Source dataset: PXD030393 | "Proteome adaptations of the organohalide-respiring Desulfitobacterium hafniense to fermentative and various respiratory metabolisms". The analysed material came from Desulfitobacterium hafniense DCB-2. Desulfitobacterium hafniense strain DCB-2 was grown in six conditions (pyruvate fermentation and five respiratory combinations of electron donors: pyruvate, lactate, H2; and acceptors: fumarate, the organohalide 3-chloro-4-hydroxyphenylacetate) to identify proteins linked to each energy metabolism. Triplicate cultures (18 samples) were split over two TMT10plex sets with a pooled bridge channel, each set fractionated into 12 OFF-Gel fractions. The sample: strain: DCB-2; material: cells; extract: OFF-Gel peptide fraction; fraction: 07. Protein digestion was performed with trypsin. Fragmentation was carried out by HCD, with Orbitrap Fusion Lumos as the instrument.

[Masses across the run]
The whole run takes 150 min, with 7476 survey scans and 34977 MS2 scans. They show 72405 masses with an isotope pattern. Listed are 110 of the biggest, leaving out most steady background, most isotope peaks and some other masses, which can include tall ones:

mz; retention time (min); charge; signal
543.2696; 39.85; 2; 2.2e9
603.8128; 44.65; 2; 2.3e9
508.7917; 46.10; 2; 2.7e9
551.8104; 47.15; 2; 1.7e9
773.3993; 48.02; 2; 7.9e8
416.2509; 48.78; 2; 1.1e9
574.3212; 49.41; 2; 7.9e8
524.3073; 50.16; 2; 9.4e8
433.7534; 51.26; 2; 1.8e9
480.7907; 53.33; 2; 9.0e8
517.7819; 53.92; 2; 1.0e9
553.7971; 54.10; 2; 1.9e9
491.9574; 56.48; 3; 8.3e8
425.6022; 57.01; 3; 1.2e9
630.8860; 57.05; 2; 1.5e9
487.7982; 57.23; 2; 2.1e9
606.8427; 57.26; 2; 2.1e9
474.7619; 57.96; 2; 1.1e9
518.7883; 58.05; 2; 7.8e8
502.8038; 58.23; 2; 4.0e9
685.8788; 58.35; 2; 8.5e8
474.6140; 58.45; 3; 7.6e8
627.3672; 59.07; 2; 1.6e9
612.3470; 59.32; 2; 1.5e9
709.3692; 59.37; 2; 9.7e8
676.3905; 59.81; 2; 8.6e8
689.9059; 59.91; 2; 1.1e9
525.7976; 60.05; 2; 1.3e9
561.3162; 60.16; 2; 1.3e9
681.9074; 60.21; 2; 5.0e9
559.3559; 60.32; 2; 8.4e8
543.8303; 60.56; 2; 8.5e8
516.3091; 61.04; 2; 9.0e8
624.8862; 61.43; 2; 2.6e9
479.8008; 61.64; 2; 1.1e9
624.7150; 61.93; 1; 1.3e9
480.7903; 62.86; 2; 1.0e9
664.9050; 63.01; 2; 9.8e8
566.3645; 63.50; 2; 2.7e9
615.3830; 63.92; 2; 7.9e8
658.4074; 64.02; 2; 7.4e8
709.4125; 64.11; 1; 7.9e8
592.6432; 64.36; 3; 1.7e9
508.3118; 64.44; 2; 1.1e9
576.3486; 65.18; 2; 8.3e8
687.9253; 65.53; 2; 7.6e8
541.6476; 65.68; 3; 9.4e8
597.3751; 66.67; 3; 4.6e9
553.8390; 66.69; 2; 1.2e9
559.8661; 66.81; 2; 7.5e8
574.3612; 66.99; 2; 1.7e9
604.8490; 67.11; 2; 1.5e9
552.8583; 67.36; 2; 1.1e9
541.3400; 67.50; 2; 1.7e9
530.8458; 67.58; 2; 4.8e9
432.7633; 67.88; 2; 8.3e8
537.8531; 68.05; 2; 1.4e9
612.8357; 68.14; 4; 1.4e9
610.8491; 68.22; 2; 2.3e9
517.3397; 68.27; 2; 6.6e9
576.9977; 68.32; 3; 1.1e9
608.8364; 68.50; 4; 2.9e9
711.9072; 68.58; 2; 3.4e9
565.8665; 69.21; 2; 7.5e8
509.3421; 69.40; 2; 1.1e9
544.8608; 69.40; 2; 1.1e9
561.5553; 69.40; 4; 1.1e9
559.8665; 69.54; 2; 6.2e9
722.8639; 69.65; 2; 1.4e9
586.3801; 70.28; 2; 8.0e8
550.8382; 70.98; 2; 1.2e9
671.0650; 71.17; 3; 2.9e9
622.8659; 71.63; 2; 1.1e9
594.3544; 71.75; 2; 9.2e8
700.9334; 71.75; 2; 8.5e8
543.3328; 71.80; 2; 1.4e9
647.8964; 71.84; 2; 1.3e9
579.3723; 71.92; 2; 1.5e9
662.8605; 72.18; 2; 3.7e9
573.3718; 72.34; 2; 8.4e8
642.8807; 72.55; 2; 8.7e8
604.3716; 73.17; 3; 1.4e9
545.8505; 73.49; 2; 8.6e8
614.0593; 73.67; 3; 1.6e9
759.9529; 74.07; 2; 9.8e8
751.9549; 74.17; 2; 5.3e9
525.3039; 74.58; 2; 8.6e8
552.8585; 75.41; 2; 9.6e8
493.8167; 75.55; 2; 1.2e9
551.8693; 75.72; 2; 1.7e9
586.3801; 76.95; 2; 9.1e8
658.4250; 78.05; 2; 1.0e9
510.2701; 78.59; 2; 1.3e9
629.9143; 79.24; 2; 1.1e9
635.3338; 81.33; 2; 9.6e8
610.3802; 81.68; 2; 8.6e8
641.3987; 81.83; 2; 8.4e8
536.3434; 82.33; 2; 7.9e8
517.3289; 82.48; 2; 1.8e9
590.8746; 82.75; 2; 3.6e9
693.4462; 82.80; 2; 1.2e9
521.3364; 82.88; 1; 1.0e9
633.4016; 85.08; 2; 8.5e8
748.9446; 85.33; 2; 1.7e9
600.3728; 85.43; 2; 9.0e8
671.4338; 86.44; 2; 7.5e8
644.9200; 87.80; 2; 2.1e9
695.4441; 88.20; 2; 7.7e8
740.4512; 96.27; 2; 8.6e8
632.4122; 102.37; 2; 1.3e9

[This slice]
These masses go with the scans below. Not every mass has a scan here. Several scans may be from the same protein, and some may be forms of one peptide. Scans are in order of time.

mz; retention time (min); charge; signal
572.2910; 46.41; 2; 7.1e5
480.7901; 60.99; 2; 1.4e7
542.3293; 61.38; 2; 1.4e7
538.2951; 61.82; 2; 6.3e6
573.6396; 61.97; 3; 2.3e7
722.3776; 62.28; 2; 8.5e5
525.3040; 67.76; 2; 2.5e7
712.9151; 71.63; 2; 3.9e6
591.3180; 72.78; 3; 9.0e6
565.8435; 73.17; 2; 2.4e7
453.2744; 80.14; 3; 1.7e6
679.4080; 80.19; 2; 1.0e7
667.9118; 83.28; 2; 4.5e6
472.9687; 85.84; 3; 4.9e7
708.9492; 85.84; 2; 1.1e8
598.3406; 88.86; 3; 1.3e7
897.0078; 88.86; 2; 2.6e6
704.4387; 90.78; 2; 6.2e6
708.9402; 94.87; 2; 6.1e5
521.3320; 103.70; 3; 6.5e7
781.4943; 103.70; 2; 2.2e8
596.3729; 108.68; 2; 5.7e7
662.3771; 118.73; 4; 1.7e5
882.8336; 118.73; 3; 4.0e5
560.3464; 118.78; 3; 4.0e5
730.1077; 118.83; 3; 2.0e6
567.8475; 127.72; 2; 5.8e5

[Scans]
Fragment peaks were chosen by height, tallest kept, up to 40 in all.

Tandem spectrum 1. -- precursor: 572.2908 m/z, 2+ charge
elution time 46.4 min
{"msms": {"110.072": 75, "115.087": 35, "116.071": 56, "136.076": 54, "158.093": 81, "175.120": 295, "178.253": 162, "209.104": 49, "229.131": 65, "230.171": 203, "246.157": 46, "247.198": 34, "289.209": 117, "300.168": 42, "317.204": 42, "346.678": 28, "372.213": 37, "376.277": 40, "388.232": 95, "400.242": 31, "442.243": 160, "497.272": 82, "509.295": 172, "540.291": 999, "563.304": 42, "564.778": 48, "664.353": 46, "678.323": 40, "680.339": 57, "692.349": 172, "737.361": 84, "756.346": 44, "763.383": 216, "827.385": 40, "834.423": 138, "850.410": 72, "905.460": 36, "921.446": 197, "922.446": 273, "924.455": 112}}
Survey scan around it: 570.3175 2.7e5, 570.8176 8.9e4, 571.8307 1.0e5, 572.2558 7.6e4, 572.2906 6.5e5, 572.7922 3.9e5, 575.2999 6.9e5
What each peak is: 175.120 = y1+, 246.157 = y2+, 388.232 = y4+, 680.339 = y6+, 317.204 = b1+, 756.346 = b4+, 827.385 = b5+, 158.093 = y1-NH3+, 229.131 = y2-NH3+, 300.168 = y3-NH3+, 400.242 = b2-CH4SO+, 563.304 = b3-CH4SO+, 692.349 = b4-CH4SO+, 763.383 = b5-CH4SO+, 834.423 = b6-CH4SO+, 905.460 = b7-CH4SO+, 289.209 = a1+, 540.291 = parent-CH4SO++, 136.076 = imm. Y, 230.171 = cleaved tag
Shortlist:
1. (+229.16)-SM(+15.99)YEAAAR	0.99

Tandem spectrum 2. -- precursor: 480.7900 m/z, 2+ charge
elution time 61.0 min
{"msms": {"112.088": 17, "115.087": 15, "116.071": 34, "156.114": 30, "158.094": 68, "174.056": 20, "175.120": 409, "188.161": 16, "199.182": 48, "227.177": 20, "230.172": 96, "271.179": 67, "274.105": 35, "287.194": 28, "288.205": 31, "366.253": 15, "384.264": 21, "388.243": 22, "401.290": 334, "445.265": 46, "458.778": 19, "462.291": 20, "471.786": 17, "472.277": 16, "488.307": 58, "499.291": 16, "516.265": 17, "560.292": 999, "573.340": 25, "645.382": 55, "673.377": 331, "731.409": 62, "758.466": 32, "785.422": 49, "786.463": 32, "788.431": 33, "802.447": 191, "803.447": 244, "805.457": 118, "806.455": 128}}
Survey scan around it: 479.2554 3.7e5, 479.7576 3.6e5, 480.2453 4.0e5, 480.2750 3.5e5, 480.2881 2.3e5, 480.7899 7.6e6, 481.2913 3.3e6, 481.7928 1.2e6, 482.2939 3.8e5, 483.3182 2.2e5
What each peak is: 175.120 = y1+, 288.205 = y2+, 401.290 = y3+, 573.340 = y5+, 287.194 = b1+, 388.243 = b2+, 445.265 = b3+, 560.292 = b4+, 673.377 = b5+, 786.463 = b6+, 158.094 = y1-NH3+, 271.179 = y2-NH3+, 384.264 = y3-NH3+, 499.291 = y4-NH3+, 645.382 = a5+, 758.466 = a6+, 471.786 = parent-H2O++, 472.277 = parent-NH3++, 199.182 = internal-LI-CO, 227.177 = internal-LI, 274.105 = internal-TGD, 112.088 = imm. R-NH3, 230.172 = cleaved tag
Shortlist:
1. (+229.16)-GTGDLIR	0.99

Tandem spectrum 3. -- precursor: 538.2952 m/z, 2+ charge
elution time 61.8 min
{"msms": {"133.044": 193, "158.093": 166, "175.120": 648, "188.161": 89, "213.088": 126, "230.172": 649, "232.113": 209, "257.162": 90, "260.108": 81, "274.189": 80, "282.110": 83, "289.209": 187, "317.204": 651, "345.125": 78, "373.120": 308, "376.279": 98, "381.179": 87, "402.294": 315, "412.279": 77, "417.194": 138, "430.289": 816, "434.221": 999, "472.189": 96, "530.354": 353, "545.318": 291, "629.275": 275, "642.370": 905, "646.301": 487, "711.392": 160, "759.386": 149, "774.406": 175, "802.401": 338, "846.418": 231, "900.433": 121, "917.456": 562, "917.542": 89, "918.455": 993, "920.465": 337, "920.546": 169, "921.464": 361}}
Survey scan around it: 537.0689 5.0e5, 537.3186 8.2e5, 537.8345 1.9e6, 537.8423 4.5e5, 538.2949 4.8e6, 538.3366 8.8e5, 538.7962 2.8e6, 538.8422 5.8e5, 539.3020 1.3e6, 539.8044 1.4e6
What each peak is: 175.120 = y1+, 274.189 = y2+, 434.221 = y3+, 646.301 = y5+, 759.386 = y6+, 317.204 = b1+, 430.289 = b2+, 642.370 = b4+, 802.401 = b5+, 158.093 = y1-NH3+, 257.162 = y2-NH3+, 417.194 = y3-NH3+, 629.275 = y5-NH3+, 412.279 = b2-H2O+, 289.209 = a1+, 402.294 = a2+, 774.406 = a5+, 213.088 = internal-PD, 232.113 = internal-C(+57.02)V-CO, 260.108 = internal-C(+57.02)V, 373.120 = internal-PDC(+57.02), 472.189 = internal-PDC(+57.02)V, 133.044 = imm. C(cam), 230.172 = cleaved tag
Shortlist:
1. (+229.16)-SIPDC(+57.02)VR	0.99

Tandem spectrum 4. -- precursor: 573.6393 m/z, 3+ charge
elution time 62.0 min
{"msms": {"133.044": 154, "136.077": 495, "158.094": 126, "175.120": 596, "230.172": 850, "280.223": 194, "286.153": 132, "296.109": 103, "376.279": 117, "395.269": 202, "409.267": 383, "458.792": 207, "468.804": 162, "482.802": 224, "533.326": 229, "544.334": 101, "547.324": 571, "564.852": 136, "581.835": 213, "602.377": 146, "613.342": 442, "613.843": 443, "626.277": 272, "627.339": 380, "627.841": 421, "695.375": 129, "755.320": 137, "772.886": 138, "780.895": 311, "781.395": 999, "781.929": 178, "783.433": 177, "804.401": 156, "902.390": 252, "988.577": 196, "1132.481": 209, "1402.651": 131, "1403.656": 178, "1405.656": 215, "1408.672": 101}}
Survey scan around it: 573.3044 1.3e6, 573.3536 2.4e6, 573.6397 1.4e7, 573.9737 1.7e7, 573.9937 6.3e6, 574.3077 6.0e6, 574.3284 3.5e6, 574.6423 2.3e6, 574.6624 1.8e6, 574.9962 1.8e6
What each peak is: 175.120 = y1+, 626.277 = y4+, 755.320 = y5+, 902.390 = y6+, 1132.481 = y8+, 409.267 = b3++, 482.802 = b4++, 547.324 = b5++, 627.339 = b6++, 158.094 = y1-NH3+, 286.153 = y2-NH3+, 133.044 = imm. C(cam), 136.077 = imm. Y, 230.172 = cleaved tag, 627.841 = b6++ isotope
Shortlist:
1. (+229.16)-K(+229.16)TEFEC(+57.02)YQR	0.99

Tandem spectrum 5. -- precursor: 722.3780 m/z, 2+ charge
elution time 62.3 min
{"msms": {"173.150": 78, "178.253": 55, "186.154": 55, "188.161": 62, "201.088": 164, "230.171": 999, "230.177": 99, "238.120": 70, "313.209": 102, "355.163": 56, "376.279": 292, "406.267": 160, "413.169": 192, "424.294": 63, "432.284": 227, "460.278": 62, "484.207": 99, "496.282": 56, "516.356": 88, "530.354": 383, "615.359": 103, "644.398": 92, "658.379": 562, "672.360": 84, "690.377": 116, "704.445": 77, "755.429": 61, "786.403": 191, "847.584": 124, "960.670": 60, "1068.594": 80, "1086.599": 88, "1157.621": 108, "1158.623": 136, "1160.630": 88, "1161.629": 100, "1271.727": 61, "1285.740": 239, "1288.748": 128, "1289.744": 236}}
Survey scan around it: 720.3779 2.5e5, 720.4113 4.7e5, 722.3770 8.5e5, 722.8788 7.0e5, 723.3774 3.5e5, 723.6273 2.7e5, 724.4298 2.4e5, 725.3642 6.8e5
What each peak is: 376.279 = y1+, 530.354 = y3+, 644.398 = y4+, 755.429 = y5-H2O+, 460.278 = b2-CH4SO+, 496.282 = a2+, 690.377 = parent-CH4SO++, 230.171 = cleaved tag
Shortlist:
1. (+229.16)-M(+15.99)FM(+15.99)ENPGK(+229.16)	0.45
2. something else	0.55

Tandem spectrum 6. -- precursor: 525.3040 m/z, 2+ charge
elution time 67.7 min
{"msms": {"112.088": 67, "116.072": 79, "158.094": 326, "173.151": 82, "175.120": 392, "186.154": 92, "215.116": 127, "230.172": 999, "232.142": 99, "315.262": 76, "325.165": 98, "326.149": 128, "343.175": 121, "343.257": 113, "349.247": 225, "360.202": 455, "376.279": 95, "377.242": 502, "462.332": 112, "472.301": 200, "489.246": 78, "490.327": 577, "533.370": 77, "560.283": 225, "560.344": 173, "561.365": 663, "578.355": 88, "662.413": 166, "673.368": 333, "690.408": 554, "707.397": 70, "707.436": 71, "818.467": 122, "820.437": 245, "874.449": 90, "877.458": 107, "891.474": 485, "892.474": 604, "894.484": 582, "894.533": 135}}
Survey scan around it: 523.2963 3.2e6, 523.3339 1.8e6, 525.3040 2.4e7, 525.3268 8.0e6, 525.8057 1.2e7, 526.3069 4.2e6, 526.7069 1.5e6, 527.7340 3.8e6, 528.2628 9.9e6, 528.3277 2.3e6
What each peak is: none made
Shortlist: none found

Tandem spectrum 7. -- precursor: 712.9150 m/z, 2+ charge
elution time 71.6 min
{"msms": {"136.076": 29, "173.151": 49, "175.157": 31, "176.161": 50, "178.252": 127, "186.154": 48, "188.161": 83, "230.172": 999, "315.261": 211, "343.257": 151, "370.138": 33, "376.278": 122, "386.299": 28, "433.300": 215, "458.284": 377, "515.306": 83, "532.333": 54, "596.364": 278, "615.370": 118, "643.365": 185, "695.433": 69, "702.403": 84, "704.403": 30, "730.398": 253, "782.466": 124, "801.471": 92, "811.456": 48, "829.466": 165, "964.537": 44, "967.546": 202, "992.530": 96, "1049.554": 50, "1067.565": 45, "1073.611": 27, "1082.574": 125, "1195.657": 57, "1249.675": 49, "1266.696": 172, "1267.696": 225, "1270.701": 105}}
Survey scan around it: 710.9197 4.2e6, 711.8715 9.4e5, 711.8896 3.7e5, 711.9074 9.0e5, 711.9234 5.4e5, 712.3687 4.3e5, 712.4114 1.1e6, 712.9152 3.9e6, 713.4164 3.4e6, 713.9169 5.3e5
What each peak is: 376.278 = y1+, 433.300 = y2+, 596.364 = y3+, 695.433 = y4+, 782.466 = y5+, 967.546 = y7+, 1082.574 = y8+, 343.257 = b1+, 458.284 = b2+, 515.306 = b3+, 643.365 = b4+, 730.398 = b5+, 829.466 = b6+, 992.530 = b7+, 1049.554 = b8+, 811.456 = b6-H2O+, 315.261 = a1+, 615.370 = a4+, 702.403 = a5+, 801.471 = a6+, 964.537 = a7+, 704.403 = parent-NH3++, 136.076 = imm. Y, 230.172 = cleaved tag
Shortlist:
1. (+229.16)-IDGQSVYGK(+229.16)	0.99

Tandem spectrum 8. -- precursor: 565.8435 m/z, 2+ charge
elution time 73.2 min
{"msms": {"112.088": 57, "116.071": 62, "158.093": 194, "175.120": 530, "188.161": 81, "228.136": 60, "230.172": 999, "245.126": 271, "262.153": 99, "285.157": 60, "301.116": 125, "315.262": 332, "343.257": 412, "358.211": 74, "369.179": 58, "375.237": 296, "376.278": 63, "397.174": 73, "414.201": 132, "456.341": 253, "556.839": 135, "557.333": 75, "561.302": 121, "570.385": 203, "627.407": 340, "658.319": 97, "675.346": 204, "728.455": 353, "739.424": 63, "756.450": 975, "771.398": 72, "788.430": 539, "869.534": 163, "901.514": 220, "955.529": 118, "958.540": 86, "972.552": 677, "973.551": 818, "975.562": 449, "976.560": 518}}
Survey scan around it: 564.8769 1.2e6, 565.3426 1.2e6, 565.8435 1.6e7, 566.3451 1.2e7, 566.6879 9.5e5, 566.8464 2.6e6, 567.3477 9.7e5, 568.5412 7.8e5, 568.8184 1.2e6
What each peak is: 175.120 = y1+, 262.153 = y2+, 375.237 = y3+, 561.302 = y5+, 675.346 = y6+, 788.430 = y7+, 343.257 = b1+, 456.341 = b2+, 570.385 = b3+, 627.407 = b4+, 756.450 = b5+, 869.534 = b6+, 158.093 = y1-NH3+, 245.126 = y2-NH3+, 358.211 = y3-NH3+, 658.319 = y6-NH3+, 771.398 = y7-NH3+, 739.424 = b5-NH3+, 315.262 = a1+, 728.455 = a5+, 556.839 = parent-H2O++, 557.333 = parent-NH3++, 228.136 = internal-LN, 285.157 = internal-LNG, 301.116 = internal-NGE, 414.201 = internal-LNGE, 112.088 = imm. R-NH3, 230.172 = cleaved tag
Shortlist:
1. (+229.16)-ILNGEISR	0.99

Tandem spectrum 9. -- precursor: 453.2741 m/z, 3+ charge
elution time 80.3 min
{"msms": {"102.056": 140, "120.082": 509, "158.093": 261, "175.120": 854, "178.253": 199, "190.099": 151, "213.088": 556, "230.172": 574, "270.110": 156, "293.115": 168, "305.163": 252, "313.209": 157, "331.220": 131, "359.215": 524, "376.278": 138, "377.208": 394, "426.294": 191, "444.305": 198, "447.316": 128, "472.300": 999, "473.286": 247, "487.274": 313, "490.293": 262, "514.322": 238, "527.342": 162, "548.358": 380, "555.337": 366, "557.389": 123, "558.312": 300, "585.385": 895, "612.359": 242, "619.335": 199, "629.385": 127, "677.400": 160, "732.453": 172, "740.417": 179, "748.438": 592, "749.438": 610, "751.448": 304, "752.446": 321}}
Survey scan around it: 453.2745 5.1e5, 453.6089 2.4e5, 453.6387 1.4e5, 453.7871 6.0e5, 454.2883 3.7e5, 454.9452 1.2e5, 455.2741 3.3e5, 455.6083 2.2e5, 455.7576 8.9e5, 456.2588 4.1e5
What each peak is: 175.120 = y1+, 473.286 = y4+, 487.274 = b3+, 558.312 = b4+, 158.093 = y1-NH3+, 102.056 = imm. E, 230.172 = cleaved tag
Shortlist:
1. (+229.16)-AGEAITLGIQR	0.90

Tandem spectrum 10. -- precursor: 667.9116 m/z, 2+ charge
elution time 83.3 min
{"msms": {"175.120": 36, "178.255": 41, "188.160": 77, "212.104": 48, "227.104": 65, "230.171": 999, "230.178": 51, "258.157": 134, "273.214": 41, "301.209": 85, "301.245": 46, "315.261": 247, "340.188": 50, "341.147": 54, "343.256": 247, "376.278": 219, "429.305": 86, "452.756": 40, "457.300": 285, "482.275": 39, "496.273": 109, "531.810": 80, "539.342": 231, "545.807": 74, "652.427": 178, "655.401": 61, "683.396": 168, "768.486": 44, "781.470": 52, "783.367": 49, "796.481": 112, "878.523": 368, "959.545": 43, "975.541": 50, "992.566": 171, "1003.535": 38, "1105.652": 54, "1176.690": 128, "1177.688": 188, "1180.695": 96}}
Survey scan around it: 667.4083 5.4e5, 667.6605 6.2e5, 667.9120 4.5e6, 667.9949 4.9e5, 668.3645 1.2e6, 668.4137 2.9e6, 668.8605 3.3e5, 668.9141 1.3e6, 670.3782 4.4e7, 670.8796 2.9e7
What each peak is: 376.278 = y1+, 539.342 = y2+, 652.427 = y3+, 781.470 = y4+, 878.523 = y5+, 992.566 = y6+, 343.256 = b1+, 457.300 = b2+, 683.396 = b4+, 796.481 = b5+, 959.545 = b6+, 975.541 = y6-NH3+, 315.261 = a1+, 429.305 = a2+, 655.401 = a4+, 768.486 = a5+, 212.104 = internal-NP, 227.104 = internal-PE, 340.188 = internal-PEL, 341.147 = internal-NPE, 230.171 = cleaved tag
Shortlist:
1. (+229.16)-INPELYK(+229.16)	0.99

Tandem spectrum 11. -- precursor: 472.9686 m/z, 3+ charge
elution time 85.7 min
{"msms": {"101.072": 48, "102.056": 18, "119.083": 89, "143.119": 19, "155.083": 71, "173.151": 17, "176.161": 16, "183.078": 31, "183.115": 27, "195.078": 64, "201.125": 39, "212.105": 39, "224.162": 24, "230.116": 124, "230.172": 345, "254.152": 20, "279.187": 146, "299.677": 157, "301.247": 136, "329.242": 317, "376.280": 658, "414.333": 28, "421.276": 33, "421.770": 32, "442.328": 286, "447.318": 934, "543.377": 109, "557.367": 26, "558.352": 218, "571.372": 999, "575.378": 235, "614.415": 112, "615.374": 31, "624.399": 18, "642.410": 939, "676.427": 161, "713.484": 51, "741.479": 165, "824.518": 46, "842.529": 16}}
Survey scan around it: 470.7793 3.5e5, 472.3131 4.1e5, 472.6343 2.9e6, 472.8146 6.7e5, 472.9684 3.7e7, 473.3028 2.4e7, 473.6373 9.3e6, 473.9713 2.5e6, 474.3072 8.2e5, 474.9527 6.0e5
What each peak is: 376.280 = y1+, 447.318 = y2+, 224.162 = y2++, 575.378 = y3+, 676.427 = y4+, 329.242 = b1+, 442.328 = b2+, 571.372 = b3+, 642.410 = b4+, 741.479 = b5+, 842.529 = b6+, 557.367 = y3-H2O+, 558.352 = y3-NH3+, 624.399 = b4-H2O+, 824.518 = b6-H2O+, 301.247 = a1+, 414.333 = a2+, 543.377 = a3+, 614.415 = a4+, 713.484 = a5+, 183.115 = internal-VT-H2O, 201.125 = internal-VT, 212.105 = internal-TQ-H2O, 230.116 = internal-TQ, 101.072 = imm. Q, 102.056 = imm. E, 230.172 = cleaved tag
Shortlist:
1. (+229.16)-VLEAVTQAK(+229.16)	0.99

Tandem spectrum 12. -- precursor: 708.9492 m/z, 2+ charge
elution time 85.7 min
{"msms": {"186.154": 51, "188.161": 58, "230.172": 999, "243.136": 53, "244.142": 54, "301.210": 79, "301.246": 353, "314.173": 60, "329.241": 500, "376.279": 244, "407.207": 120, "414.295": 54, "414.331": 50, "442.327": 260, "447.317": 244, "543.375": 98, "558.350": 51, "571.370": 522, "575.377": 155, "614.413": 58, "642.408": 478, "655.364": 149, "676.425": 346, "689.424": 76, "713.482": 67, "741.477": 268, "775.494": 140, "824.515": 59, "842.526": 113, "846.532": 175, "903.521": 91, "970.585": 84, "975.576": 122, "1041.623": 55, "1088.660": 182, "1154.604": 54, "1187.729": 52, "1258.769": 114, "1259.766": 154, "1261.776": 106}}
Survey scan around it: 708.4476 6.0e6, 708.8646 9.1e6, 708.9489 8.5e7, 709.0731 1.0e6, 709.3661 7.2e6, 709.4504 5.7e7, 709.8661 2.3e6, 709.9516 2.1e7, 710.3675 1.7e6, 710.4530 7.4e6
The same neutral mass as scan 11, in a different charge state and at about the same time. The peaks in common include that scan's b3+, b4+, b5+, b6+, y1+, y2+, y3+ and y4+.
What each peak is: 376.279 = y1+, 447.317 = y2+, 575.377 = y3+, 676.425 = y4+, 775.494 = y5+, 846.532 = y6+, 975.576 = y7+, 1088.660 = y8+, 329.241 = b1+, 442.327 = b2+, 571.370 = b3+, 642.408 = b4+, 741.477 = b5+, 842.526 = b6+, 970.585 = b7+, 1041.623 = b8+, 558.350 = y3-NH3+, 824.515 = b6-H2O+, 301.246 = a1+, 414.331 = a2+, 543.375 = a3+, 614.413 = a4+, 713.482 = a5+, 243.136 = internal-LE, 314.173 = internal-LEA, 230.172 = cleaved tag
Shortlist:
1. (+229.16)-VLEAVTQAK(+229.16)	0.99

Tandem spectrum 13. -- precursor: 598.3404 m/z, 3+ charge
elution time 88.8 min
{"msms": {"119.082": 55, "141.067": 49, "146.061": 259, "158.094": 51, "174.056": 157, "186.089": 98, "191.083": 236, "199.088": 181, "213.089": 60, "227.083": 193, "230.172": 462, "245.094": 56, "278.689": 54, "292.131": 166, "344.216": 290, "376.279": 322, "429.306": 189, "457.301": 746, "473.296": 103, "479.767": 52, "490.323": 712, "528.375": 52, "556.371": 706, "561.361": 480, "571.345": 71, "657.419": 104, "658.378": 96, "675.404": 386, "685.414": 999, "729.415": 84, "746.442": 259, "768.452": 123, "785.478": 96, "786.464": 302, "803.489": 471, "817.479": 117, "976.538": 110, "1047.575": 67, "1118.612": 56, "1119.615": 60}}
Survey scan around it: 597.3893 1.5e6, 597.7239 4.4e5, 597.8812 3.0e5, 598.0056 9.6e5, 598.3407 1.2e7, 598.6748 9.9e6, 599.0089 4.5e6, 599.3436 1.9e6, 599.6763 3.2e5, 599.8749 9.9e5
What each peak is: 376.279 = y1+, 490.323 = y2+, 561.361 = y3+, 675.404 = y4+, 746.442 = y5+, 817.479 = y6+, 344.216 = b1+, 457.301 = b2+, 556.371 = b3+, 685.414 = b4+, 786.464 = b5+, 976.538 = b6+, 1047.575 = b7+, 1118.612 = b8+, 473.296 = y2-NH3+, 658.378 = y4-NH3+, 729.415 = y5-NH3+, 768.452 = b5-H2O+, 429.306 = a2+, 528.375 = a3+, 657.419 = a4+, 158.094 = internal-AN-CO, 186.089 = internal-AN, 292.131 = internal-TW(+3.99), 230.172 = cleaved tag, 1119.615 = b8+ isotope
Shortlist:
1. (+229.16)-NIVETW(+3.99)AANANK(+229.16)	0.90

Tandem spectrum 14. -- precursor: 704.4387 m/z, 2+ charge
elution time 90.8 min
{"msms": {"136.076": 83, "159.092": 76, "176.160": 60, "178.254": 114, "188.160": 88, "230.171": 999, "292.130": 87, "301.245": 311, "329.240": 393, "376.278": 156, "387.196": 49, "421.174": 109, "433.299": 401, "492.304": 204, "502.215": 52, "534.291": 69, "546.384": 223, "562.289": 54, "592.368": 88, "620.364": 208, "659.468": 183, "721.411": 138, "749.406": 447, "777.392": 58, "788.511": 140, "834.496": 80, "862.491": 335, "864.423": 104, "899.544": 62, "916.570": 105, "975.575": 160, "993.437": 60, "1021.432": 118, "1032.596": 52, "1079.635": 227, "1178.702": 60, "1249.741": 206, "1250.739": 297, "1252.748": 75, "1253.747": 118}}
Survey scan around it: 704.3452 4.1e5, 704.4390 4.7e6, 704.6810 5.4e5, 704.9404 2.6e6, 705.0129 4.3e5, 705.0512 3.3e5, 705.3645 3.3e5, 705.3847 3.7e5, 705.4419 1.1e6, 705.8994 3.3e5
What each peak is: 376.278 = y1+, 433.299 = y2+, 546.384 = y3+, 659.468 = y4+, 788.511 = y5+, 916.570 = y6+, 1079.635 = y7+, 329.240 = b1+, 492.304 = b2+, 620.364 = b3+, 749.406 = b4+, 862.491 = b5+, 975.575 = b6+, 1032.596 = b7+, 899.544 = y6-NH3+, 301.245 = a1+, 592.368 = a3+, 721.411 = a4+, 834.496 = a5+, 292.130 = internal-YQ, 421.174 = internal-YQE, 136.076 = imm. Y, 230.171 = cleaved tag
Shortlist:
1. (+229.16)-VYQELIGK(+229.16)	0.99

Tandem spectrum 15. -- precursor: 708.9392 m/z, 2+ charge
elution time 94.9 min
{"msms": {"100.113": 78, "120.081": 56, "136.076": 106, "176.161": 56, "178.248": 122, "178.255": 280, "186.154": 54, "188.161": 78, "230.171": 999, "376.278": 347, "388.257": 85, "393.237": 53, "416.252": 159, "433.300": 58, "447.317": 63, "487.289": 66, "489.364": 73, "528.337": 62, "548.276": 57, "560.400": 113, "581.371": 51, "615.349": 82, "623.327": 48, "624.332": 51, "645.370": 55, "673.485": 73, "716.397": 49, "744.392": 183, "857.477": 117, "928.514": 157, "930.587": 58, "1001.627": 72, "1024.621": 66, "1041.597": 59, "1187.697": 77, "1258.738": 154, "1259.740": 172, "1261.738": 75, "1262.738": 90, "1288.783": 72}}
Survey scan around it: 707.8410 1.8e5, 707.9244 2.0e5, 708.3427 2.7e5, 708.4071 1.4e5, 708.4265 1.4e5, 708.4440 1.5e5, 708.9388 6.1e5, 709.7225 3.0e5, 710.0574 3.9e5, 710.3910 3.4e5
What each peak is: 376.278 = y1+, 489.364 = y2+, 560.400 = y3+, 673.485 = y4+, 930.587 = y6+, 1001.627 = y7+, 416.252 = b1+, 487.289 = b2+, 615.349 = b3+, 744.392 = b4+, 857.477 = b5+, 928.514 = b6+, 1041.597 = b7+, 388.257 = a1+, 716.397 = a4+, 230.171 = cleaved tag
Shortlist:
1. (+229.16)-WAQELAIK(+229.16)	0.99

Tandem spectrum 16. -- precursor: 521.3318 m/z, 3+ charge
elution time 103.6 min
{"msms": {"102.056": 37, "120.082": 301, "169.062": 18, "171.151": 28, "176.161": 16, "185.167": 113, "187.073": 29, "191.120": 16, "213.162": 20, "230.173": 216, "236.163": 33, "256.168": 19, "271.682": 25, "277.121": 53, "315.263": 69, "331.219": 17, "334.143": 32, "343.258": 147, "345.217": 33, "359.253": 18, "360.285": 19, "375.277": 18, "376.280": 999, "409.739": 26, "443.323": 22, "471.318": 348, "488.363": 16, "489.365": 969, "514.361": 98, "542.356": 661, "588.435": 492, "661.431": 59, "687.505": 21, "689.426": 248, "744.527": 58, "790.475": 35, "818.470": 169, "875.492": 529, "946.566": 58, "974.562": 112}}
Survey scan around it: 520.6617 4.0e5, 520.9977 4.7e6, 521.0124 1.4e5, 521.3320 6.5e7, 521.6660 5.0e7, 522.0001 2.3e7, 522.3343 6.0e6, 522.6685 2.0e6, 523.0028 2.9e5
What each peak is: 376.280 = y1+, 489.365 = y2+, 588.435 = y3+, 687.505 = y4+, 744.527 = y5+, 343.258 = b1+, 471.318 = b2+, 542.356 = b3+, 689.426 = b4+, 818.470 = b5+, 875.492 = b6+, 974.562 = b7+, 359.253 = y1-NH3+, 315.263 = a1+, 443.323 = a2+, 514.361 = a3+, 661.431 = a4+, 790.475 = a5+, 946.566 = a7+, 169.062 = internal-EG-H2O, 185.167 = internal-VI-CO, 187.073 = internal-EG, 213.162 = internal-VI, 256.168 = internal-GVV, 277.121 = internal-FE, 334.143 = internal-FEG, 102.056 = imm. E, 120.082 = imm. F, 230.173 = cleaved tag
Shortlist:
1. (+229.16)-IQAFEGVVIK(+229.16)	0.99

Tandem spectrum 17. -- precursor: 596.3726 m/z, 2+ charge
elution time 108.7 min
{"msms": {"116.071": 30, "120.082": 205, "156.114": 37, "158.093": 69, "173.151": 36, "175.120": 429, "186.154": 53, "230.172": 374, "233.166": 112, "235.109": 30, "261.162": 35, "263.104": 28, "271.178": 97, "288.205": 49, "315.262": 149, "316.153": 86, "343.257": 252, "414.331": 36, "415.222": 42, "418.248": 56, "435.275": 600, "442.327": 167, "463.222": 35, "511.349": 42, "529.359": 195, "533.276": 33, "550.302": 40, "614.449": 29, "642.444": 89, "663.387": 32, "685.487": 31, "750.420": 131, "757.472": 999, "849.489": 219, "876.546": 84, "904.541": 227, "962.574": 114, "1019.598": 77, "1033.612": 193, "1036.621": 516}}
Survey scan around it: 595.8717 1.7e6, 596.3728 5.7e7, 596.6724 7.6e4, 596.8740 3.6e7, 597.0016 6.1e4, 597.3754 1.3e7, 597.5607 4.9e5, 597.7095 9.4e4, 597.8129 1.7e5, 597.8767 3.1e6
What each peak is: 175.120 = y1+, 288.205 = y2+, 435.275 = y3+, 550.302 = y4+, 663.387 = y5+, 750.420 = y6+, 849.489 = y7+, 343.257 = b1+, 442.327 = b2+, 529.359 = b3+, 642.444 = b4+, 757.472 = b5+, 904.541 = b6+, 158.093 = y1-NH3+, 271.178 = y2-NH3+, 418.248 = y3-NH3+, 533.276 = y4-NH3+, 511.349 = b3-H2O+, 315.262 = a1+, 414.331 = a2+, 614.449 = a4+, 876.546 = a6+, 233.166 = internal-FI-CO, 235.109 = internal-DF-CO, 261.162 = internal-FI, 263.104 = internal-DF, 316.153 = internal-SLD, 415.222 = internal-VSLD, 463.222 = internal-SLDF, 120.082 = imm. F, 230.172 = cleaved tag
Shortlist:
1. (+229.16)-LVSLDFIR	0.99

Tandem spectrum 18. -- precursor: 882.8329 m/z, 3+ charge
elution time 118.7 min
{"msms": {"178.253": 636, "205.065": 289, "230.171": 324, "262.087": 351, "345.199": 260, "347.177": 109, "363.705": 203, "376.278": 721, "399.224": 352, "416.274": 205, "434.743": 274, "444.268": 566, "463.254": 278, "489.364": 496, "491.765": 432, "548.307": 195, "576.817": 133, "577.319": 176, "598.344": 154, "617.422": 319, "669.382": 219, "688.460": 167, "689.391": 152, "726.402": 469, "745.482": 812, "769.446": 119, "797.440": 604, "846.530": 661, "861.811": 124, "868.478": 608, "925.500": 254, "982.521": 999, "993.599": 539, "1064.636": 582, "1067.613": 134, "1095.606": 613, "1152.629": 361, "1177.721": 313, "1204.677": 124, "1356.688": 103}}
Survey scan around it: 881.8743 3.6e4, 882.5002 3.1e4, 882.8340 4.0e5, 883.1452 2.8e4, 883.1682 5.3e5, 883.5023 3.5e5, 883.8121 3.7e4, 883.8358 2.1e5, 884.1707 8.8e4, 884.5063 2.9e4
What each peak is: 376.278 = y1+, 489.364 = y2+, 617.422 = y3+, 688.460 = y4+, 745.482 = y5+, 846.530 = y6+, 993.599 = y7+, 1064.636 = y8+, 1177.721 = y9+, 345.199 = b1+, 444.268 = b2+, 598.344 = b4+, 669.382 = b5+, 726.402 = b6+, 797.440 = b7+, 868.478 = b8+, 925.500 = b9+, 982.521 = b10+, 1095.606 = b11+, 1152.629 = b12+, 1356.688 = b14+, 416.274 = a2+, 769.446 = a7+, 1067.613 = a11+, 205.065 = internal-GM(+15.99), 262.087 = internal-GM(+15.99)G, 230.171 = cleaved tag
Shortlist:
1. (+229.16)-DVPGAGAAGGLGM(+15.99)GLLAFTGAQLK(+229.16)	0.99

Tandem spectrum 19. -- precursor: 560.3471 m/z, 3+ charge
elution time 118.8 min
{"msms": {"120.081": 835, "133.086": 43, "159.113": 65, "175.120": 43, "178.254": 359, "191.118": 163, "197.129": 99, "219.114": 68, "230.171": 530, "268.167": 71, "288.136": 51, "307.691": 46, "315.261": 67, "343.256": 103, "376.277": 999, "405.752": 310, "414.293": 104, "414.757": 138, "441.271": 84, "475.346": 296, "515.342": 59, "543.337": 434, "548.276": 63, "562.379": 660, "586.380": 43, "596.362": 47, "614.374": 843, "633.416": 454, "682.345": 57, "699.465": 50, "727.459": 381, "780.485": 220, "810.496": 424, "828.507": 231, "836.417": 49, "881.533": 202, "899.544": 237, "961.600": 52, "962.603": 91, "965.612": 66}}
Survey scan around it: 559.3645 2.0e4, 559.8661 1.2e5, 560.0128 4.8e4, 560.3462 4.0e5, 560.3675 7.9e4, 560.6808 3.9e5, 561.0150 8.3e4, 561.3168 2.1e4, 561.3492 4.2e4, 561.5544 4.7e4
What each peak is: 376.277 = y1+, 475.346 = y2+, 562.379 = y3+, 633.416 = y4+, 780.485 = y5+, 343.256 = b1+, 414.293 = b2+, 543.337 = b3+, 614.374 = b4+, 727.459 = b5+, 828.507 = b6+, 899.544 = b7+, 596.362 = b4-H2O+, 810.496 = b6-H2O+, 881.533 = b7-H2O+, 315.261 = a1+, 515.342 = a3+, 586.380 = a4+, 699.465 = a5+, 191.118 = internal-AF-CO, 219.114 = internal-AF, 120.081 = imm. F, 230.171 = cleaved tag
Shortlist:
1. (+229.16)-IAEALTAFASVK(+229.16)	0.99

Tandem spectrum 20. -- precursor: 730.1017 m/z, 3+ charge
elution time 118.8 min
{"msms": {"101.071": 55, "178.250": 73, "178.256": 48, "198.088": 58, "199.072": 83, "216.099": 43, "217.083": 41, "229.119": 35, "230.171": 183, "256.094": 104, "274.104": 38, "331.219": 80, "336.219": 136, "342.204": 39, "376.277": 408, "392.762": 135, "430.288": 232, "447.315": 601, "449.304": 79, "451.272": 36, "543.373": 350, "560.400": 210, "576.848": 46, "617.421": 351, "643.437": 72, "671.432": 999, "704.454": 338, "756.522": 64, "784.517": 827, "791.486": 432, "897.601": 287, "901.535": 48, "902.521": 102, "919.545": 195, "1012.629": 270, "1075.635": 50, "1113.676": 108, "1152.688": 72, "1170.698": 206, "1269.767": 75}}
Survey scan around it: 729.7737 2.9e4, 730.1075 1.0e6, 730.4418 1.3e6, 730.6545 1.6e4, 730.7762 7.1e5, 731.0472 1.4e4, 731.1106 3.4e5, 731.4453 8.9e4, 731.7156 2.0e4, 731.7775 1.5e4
What each peak is: 376.277 = y1+, 447.315 = y2+, 560.400 = y3+, 617.421 = y4+, 704.454 = y5+, 791.486 = y6+, 919.545 = y7+, 1075.635 = y9+, 331.219 = b1+, 430.288 = b2+, 543.373 = b3+, 671.432 = b4+, 784.517 = b5+, 897.601 = b6+, 1012.629 = b7+, 1113.676 = b8+, 1170.698 = b9+, 1269.767 = b10+, 901.535 = y7-H2O+, 902.521 = y7-NH3+, 451.272 = y7-H2O++, 1152.688 = b9-H2O+, 643.437 = a4+, 756.522 = a5+, 198.088 = internal-QS-H2O, 199.072 = internal-DT-H2O, 216.099 = internal-QS, 217.083 = internal-DT, 229.119 = internal-ID, 256.094 = internal-DTG-H2O, 274.104 = internal-DTG, 342.204 = internal-LID, 101.071 = imm. Q, 230.171 = cleaved tag
Shortlist:
1. (+229.16)-TVLQLIDTGVQSSGLAK(+229.16)	0.90

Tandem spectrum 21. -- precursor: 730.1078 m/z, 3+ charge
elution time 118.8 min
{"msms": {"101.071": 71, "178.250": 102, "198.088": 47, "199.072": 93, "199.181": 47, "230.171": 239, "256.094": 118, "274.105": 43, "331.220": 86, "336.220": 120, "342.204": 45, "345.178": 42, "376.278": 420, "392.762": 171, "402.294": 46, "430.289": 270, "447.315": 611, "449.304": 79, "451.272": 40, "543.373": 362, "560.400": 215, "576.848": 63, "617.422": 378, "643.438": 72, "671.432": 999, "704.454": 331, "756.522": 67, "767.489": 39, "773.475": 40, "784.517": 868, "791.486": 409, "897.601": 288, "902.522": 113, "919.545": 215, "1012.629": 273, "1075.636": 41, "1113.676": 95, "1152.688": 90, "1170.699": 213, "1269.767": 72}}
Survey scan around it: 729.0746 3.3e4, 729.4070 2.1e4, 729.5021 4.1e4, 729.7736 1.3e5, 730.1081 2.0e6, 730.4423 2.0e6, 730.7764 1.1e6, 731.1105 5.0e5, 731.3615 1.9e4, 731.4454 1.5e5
The same precursor as scan 20 and at about the same time. Recurring here: scan 20's y1+, y2+, y3+, y4+, y5+, y6+, y7+ and y9+.
What each peak is: 376.278 = y1+, 447.315 = y2+, 560.400 = y3+, 617.422 = y4+, 704.454 = y5+, 791.486 = y6+, 919.545 = y7+, 1075.636 = y9+, 331.220 = b1+, 430.289 = b2+, 543.373 = b3+, 671.432 = b4+, 784.517 = b5+, 897.601 = b6+, 1012.629 = b7+, 1113.676 = b8+, 1170.699 = b9+, 1269.767 = b10+, 773.475 = y6-H2O+, 902.522 = y7-NH3+, 451.272 = y7-H2O++, 767.489 = b5-NH3+, 1152.688 = b9-H2O+, 402.294 = a2+, 643.438 = a4+, 756.522 = a5+, 256.094 = internal-DTG-H2O, 274.105 = internal-DTG, 342.204 = internal-LID, 345.178 = internal-SSGL, 101.071 = imm. Q, 230.171 = cleaved tag
Shortlist:
1. (+229.16)-TVLQLIDTGVQSSGLAK(+229.16)	0.99

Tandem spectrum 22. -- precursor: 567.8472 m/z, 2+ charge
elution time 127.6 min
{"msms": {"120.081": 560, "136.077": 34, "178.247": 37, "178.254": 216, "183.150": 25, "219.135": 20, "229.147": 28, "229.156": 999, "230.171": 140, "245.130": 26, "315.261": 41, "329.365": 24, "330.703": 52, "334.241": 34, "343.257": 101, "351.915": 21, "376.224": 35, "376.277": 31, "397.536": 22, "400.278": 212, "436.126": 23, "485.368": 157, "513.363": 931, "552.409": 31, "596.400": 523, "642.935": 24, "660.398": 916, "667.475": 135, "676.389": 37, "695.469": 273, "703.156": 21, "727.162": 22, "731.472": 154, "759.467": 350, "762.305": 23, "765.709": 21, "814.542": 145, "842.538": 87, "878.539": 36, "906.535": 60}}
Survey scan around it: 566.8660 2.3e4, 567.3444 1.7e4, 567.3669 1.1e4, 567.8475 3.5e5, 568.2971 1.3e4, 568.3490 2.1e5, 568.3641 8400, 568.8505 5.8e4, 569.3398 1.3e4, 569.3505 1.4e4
What each peak is: 229.156 = y2+, 376.224 = y3+, 343.257 = b1+, 400.278 = b2+, 513.363 = b3+, 660.398 = b4+, 759.467 = b5+, 906.535 = b6+, 596.400 = b4-CH4SO+, 695.469 = b5-CH4SO+, 842.538 = b6-CH4SO+, 315.261 = a1+, 485.368 = a3+, 731.472 = a5+, 878.539 = a6+, 245.130 = internal-FP, 120.081 = imm. F, 230.171 = cleaved tag
Shortlist:
1. (+229.16)-LGLM(+15.99)VFPL	0.99

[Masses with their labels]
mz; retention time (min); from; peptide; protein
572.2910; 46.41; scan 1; (+229.16)-SM(+15.99)YEAAAR; hisC
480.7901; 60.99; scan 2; (+229.16)-GTGDLIR; Glycerate kinase (B8G2F9)
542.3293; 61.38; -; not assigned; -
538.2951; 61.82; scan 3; (+229.16)-SIPDC(+57.02)VR; hisC
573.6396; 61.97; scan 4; (+229.16)-K(+229.16)TEFEC(+57.02)YQR; Transcriptional regulator, GntR family (B8G0U5)
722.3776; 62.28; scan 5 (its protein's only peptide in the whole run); (+229.16)-M(+15.99)FM(+15.99)ENPGK(+229.16) (only a guess); Stage 0 sporulation protein A homolog (B8FSL6), if the peptide is right (rests on one peptide)
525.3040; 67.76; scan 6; not assigned; -
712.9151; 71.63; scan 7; (+229.16)-IDGQSVYGK(+229.16); Glycerate kinase (B8G2F9)
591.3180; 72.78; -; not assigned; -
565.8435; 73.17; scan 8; (+229.16)-ILNGEISR; Transcriptional regulator, GntR family (B8G0U5)
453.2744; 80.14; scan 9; (+229.16)-AGEAITLGIQR; Glycerate kinase (B8G2F9)
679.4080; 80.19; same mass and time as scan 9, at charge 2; (+229.16)-AGEAITLGIQR; Glycerate kinase (B8G2F9)
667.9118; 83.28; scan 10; (+229.16)-INPELYK(+229.16); DUF4264 domain-containing protein (B8FYS9)
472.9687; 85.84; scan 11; (+229.16)-VLEAVTQAK(+229.16); Proton-translocating NADH-quinone oxidoreductase, chain M (B8FRJ8)
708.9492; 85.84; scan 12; (+229.16)-VLEAVTQAK(+229.16); Proton-translocating NADH-quinone oxidoreductase, chain M (B8FRJ8)
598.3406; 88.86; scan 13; (+229.16)-NIVETW(+3.99)AANANK(+229.16); Sulfite reductase, dissimilatory-type beta subunit (B8G0Q2)
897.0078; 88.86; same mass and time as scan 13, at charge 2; (+229.16)-NIVETW(+3.99)AANANK(+229.16); Sulfite reductase, dissimilatory-type beta subunit (B8G0Q2)
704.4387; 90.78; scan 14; (+229.16)-VYQELIGK(+229.16); hisC
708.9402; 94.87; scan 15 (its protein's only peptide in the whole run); (+229.16)-WAQELAIK(+229.16); bis(5'-nucleosyl)-tetraphosphatase (symmetrical) (B8FUR5) (rests on one peptide)
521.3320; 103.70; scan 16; (+229.16)-IQAFEGVVIK(+229.16); rplS
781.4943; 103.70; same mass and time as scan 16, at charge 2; (+229.16)-IQAFEGVVIK(+229.16); rplS
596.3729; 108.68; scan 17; (+229.16)-LVSLDFIR; Sulfite reductase, dissimilatory-type beta subunit (B8G0Q2)
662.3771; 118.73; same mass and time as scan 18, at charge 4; (+229.16)-DVPGAGAAGGLGM(+15.99)GLLAFTGAQLK(+229.16); Glycerate kinase (B8G2F9)
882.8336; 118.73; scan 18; (+229.16)-DVPGAGAAGGLGM(+15.99)GLLAFTGAQLK(+229.16); Glycerate kinase (B8G2F9)
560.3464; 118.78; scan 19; (+229.16)-IAEALTAFASVK(+229.16); hisC
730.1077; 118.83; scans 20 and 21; (+229.16)-TVLQLIDTGVQSSGLAK(+229.16); Proton-translocating NADH-quinone oxidoreductase, chain M (B8FRJ8)
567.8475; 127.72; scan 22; (+229.16)-LGLM(+15.99)VFPL; Proton-translocating NADH-quinone oxidoreductase, chain M (B8FRJ8)

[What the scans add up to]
- Scans 1, 3, 14 and 19: 4 peptides of Histidinol-phosphate aminotransferase (hisC, B8FP20). These scans cover residues 25-31, 114-121, 284-295 and 314-321 of its 360 residues.
- Scans 2, 7, 9 and 18: 4 peptides of Glycerate kinase (Dhaf_3291, B8G2F9). These scans cover residues 19-29, 112-118, 242-265 and 294-302 of its 380 residues.
- Scans 4 and 8: 2 peptides of Transcriptional regulator, GntR family (Dhaf_0297, B8G0U5). These scans cover residues 22-29 and 164-172 of its 220 residues.
- Scans 11, 12, 20, 21 and 22: 3 peptides of Proton-translocating NADH-quinone oxidoreductase, chain M (Dhaf_3742, B8FRJ8). These scans cover residues 281-288 and 489-514 of its 519 residues.
- Scans 13 and 17: 2 peptides of Sulfite reductase, dissimilatory-type beta subunit (Dhaf_0253, B8G0Q2). These scans cover residues 57-64 and 294-305 of its 352 residues.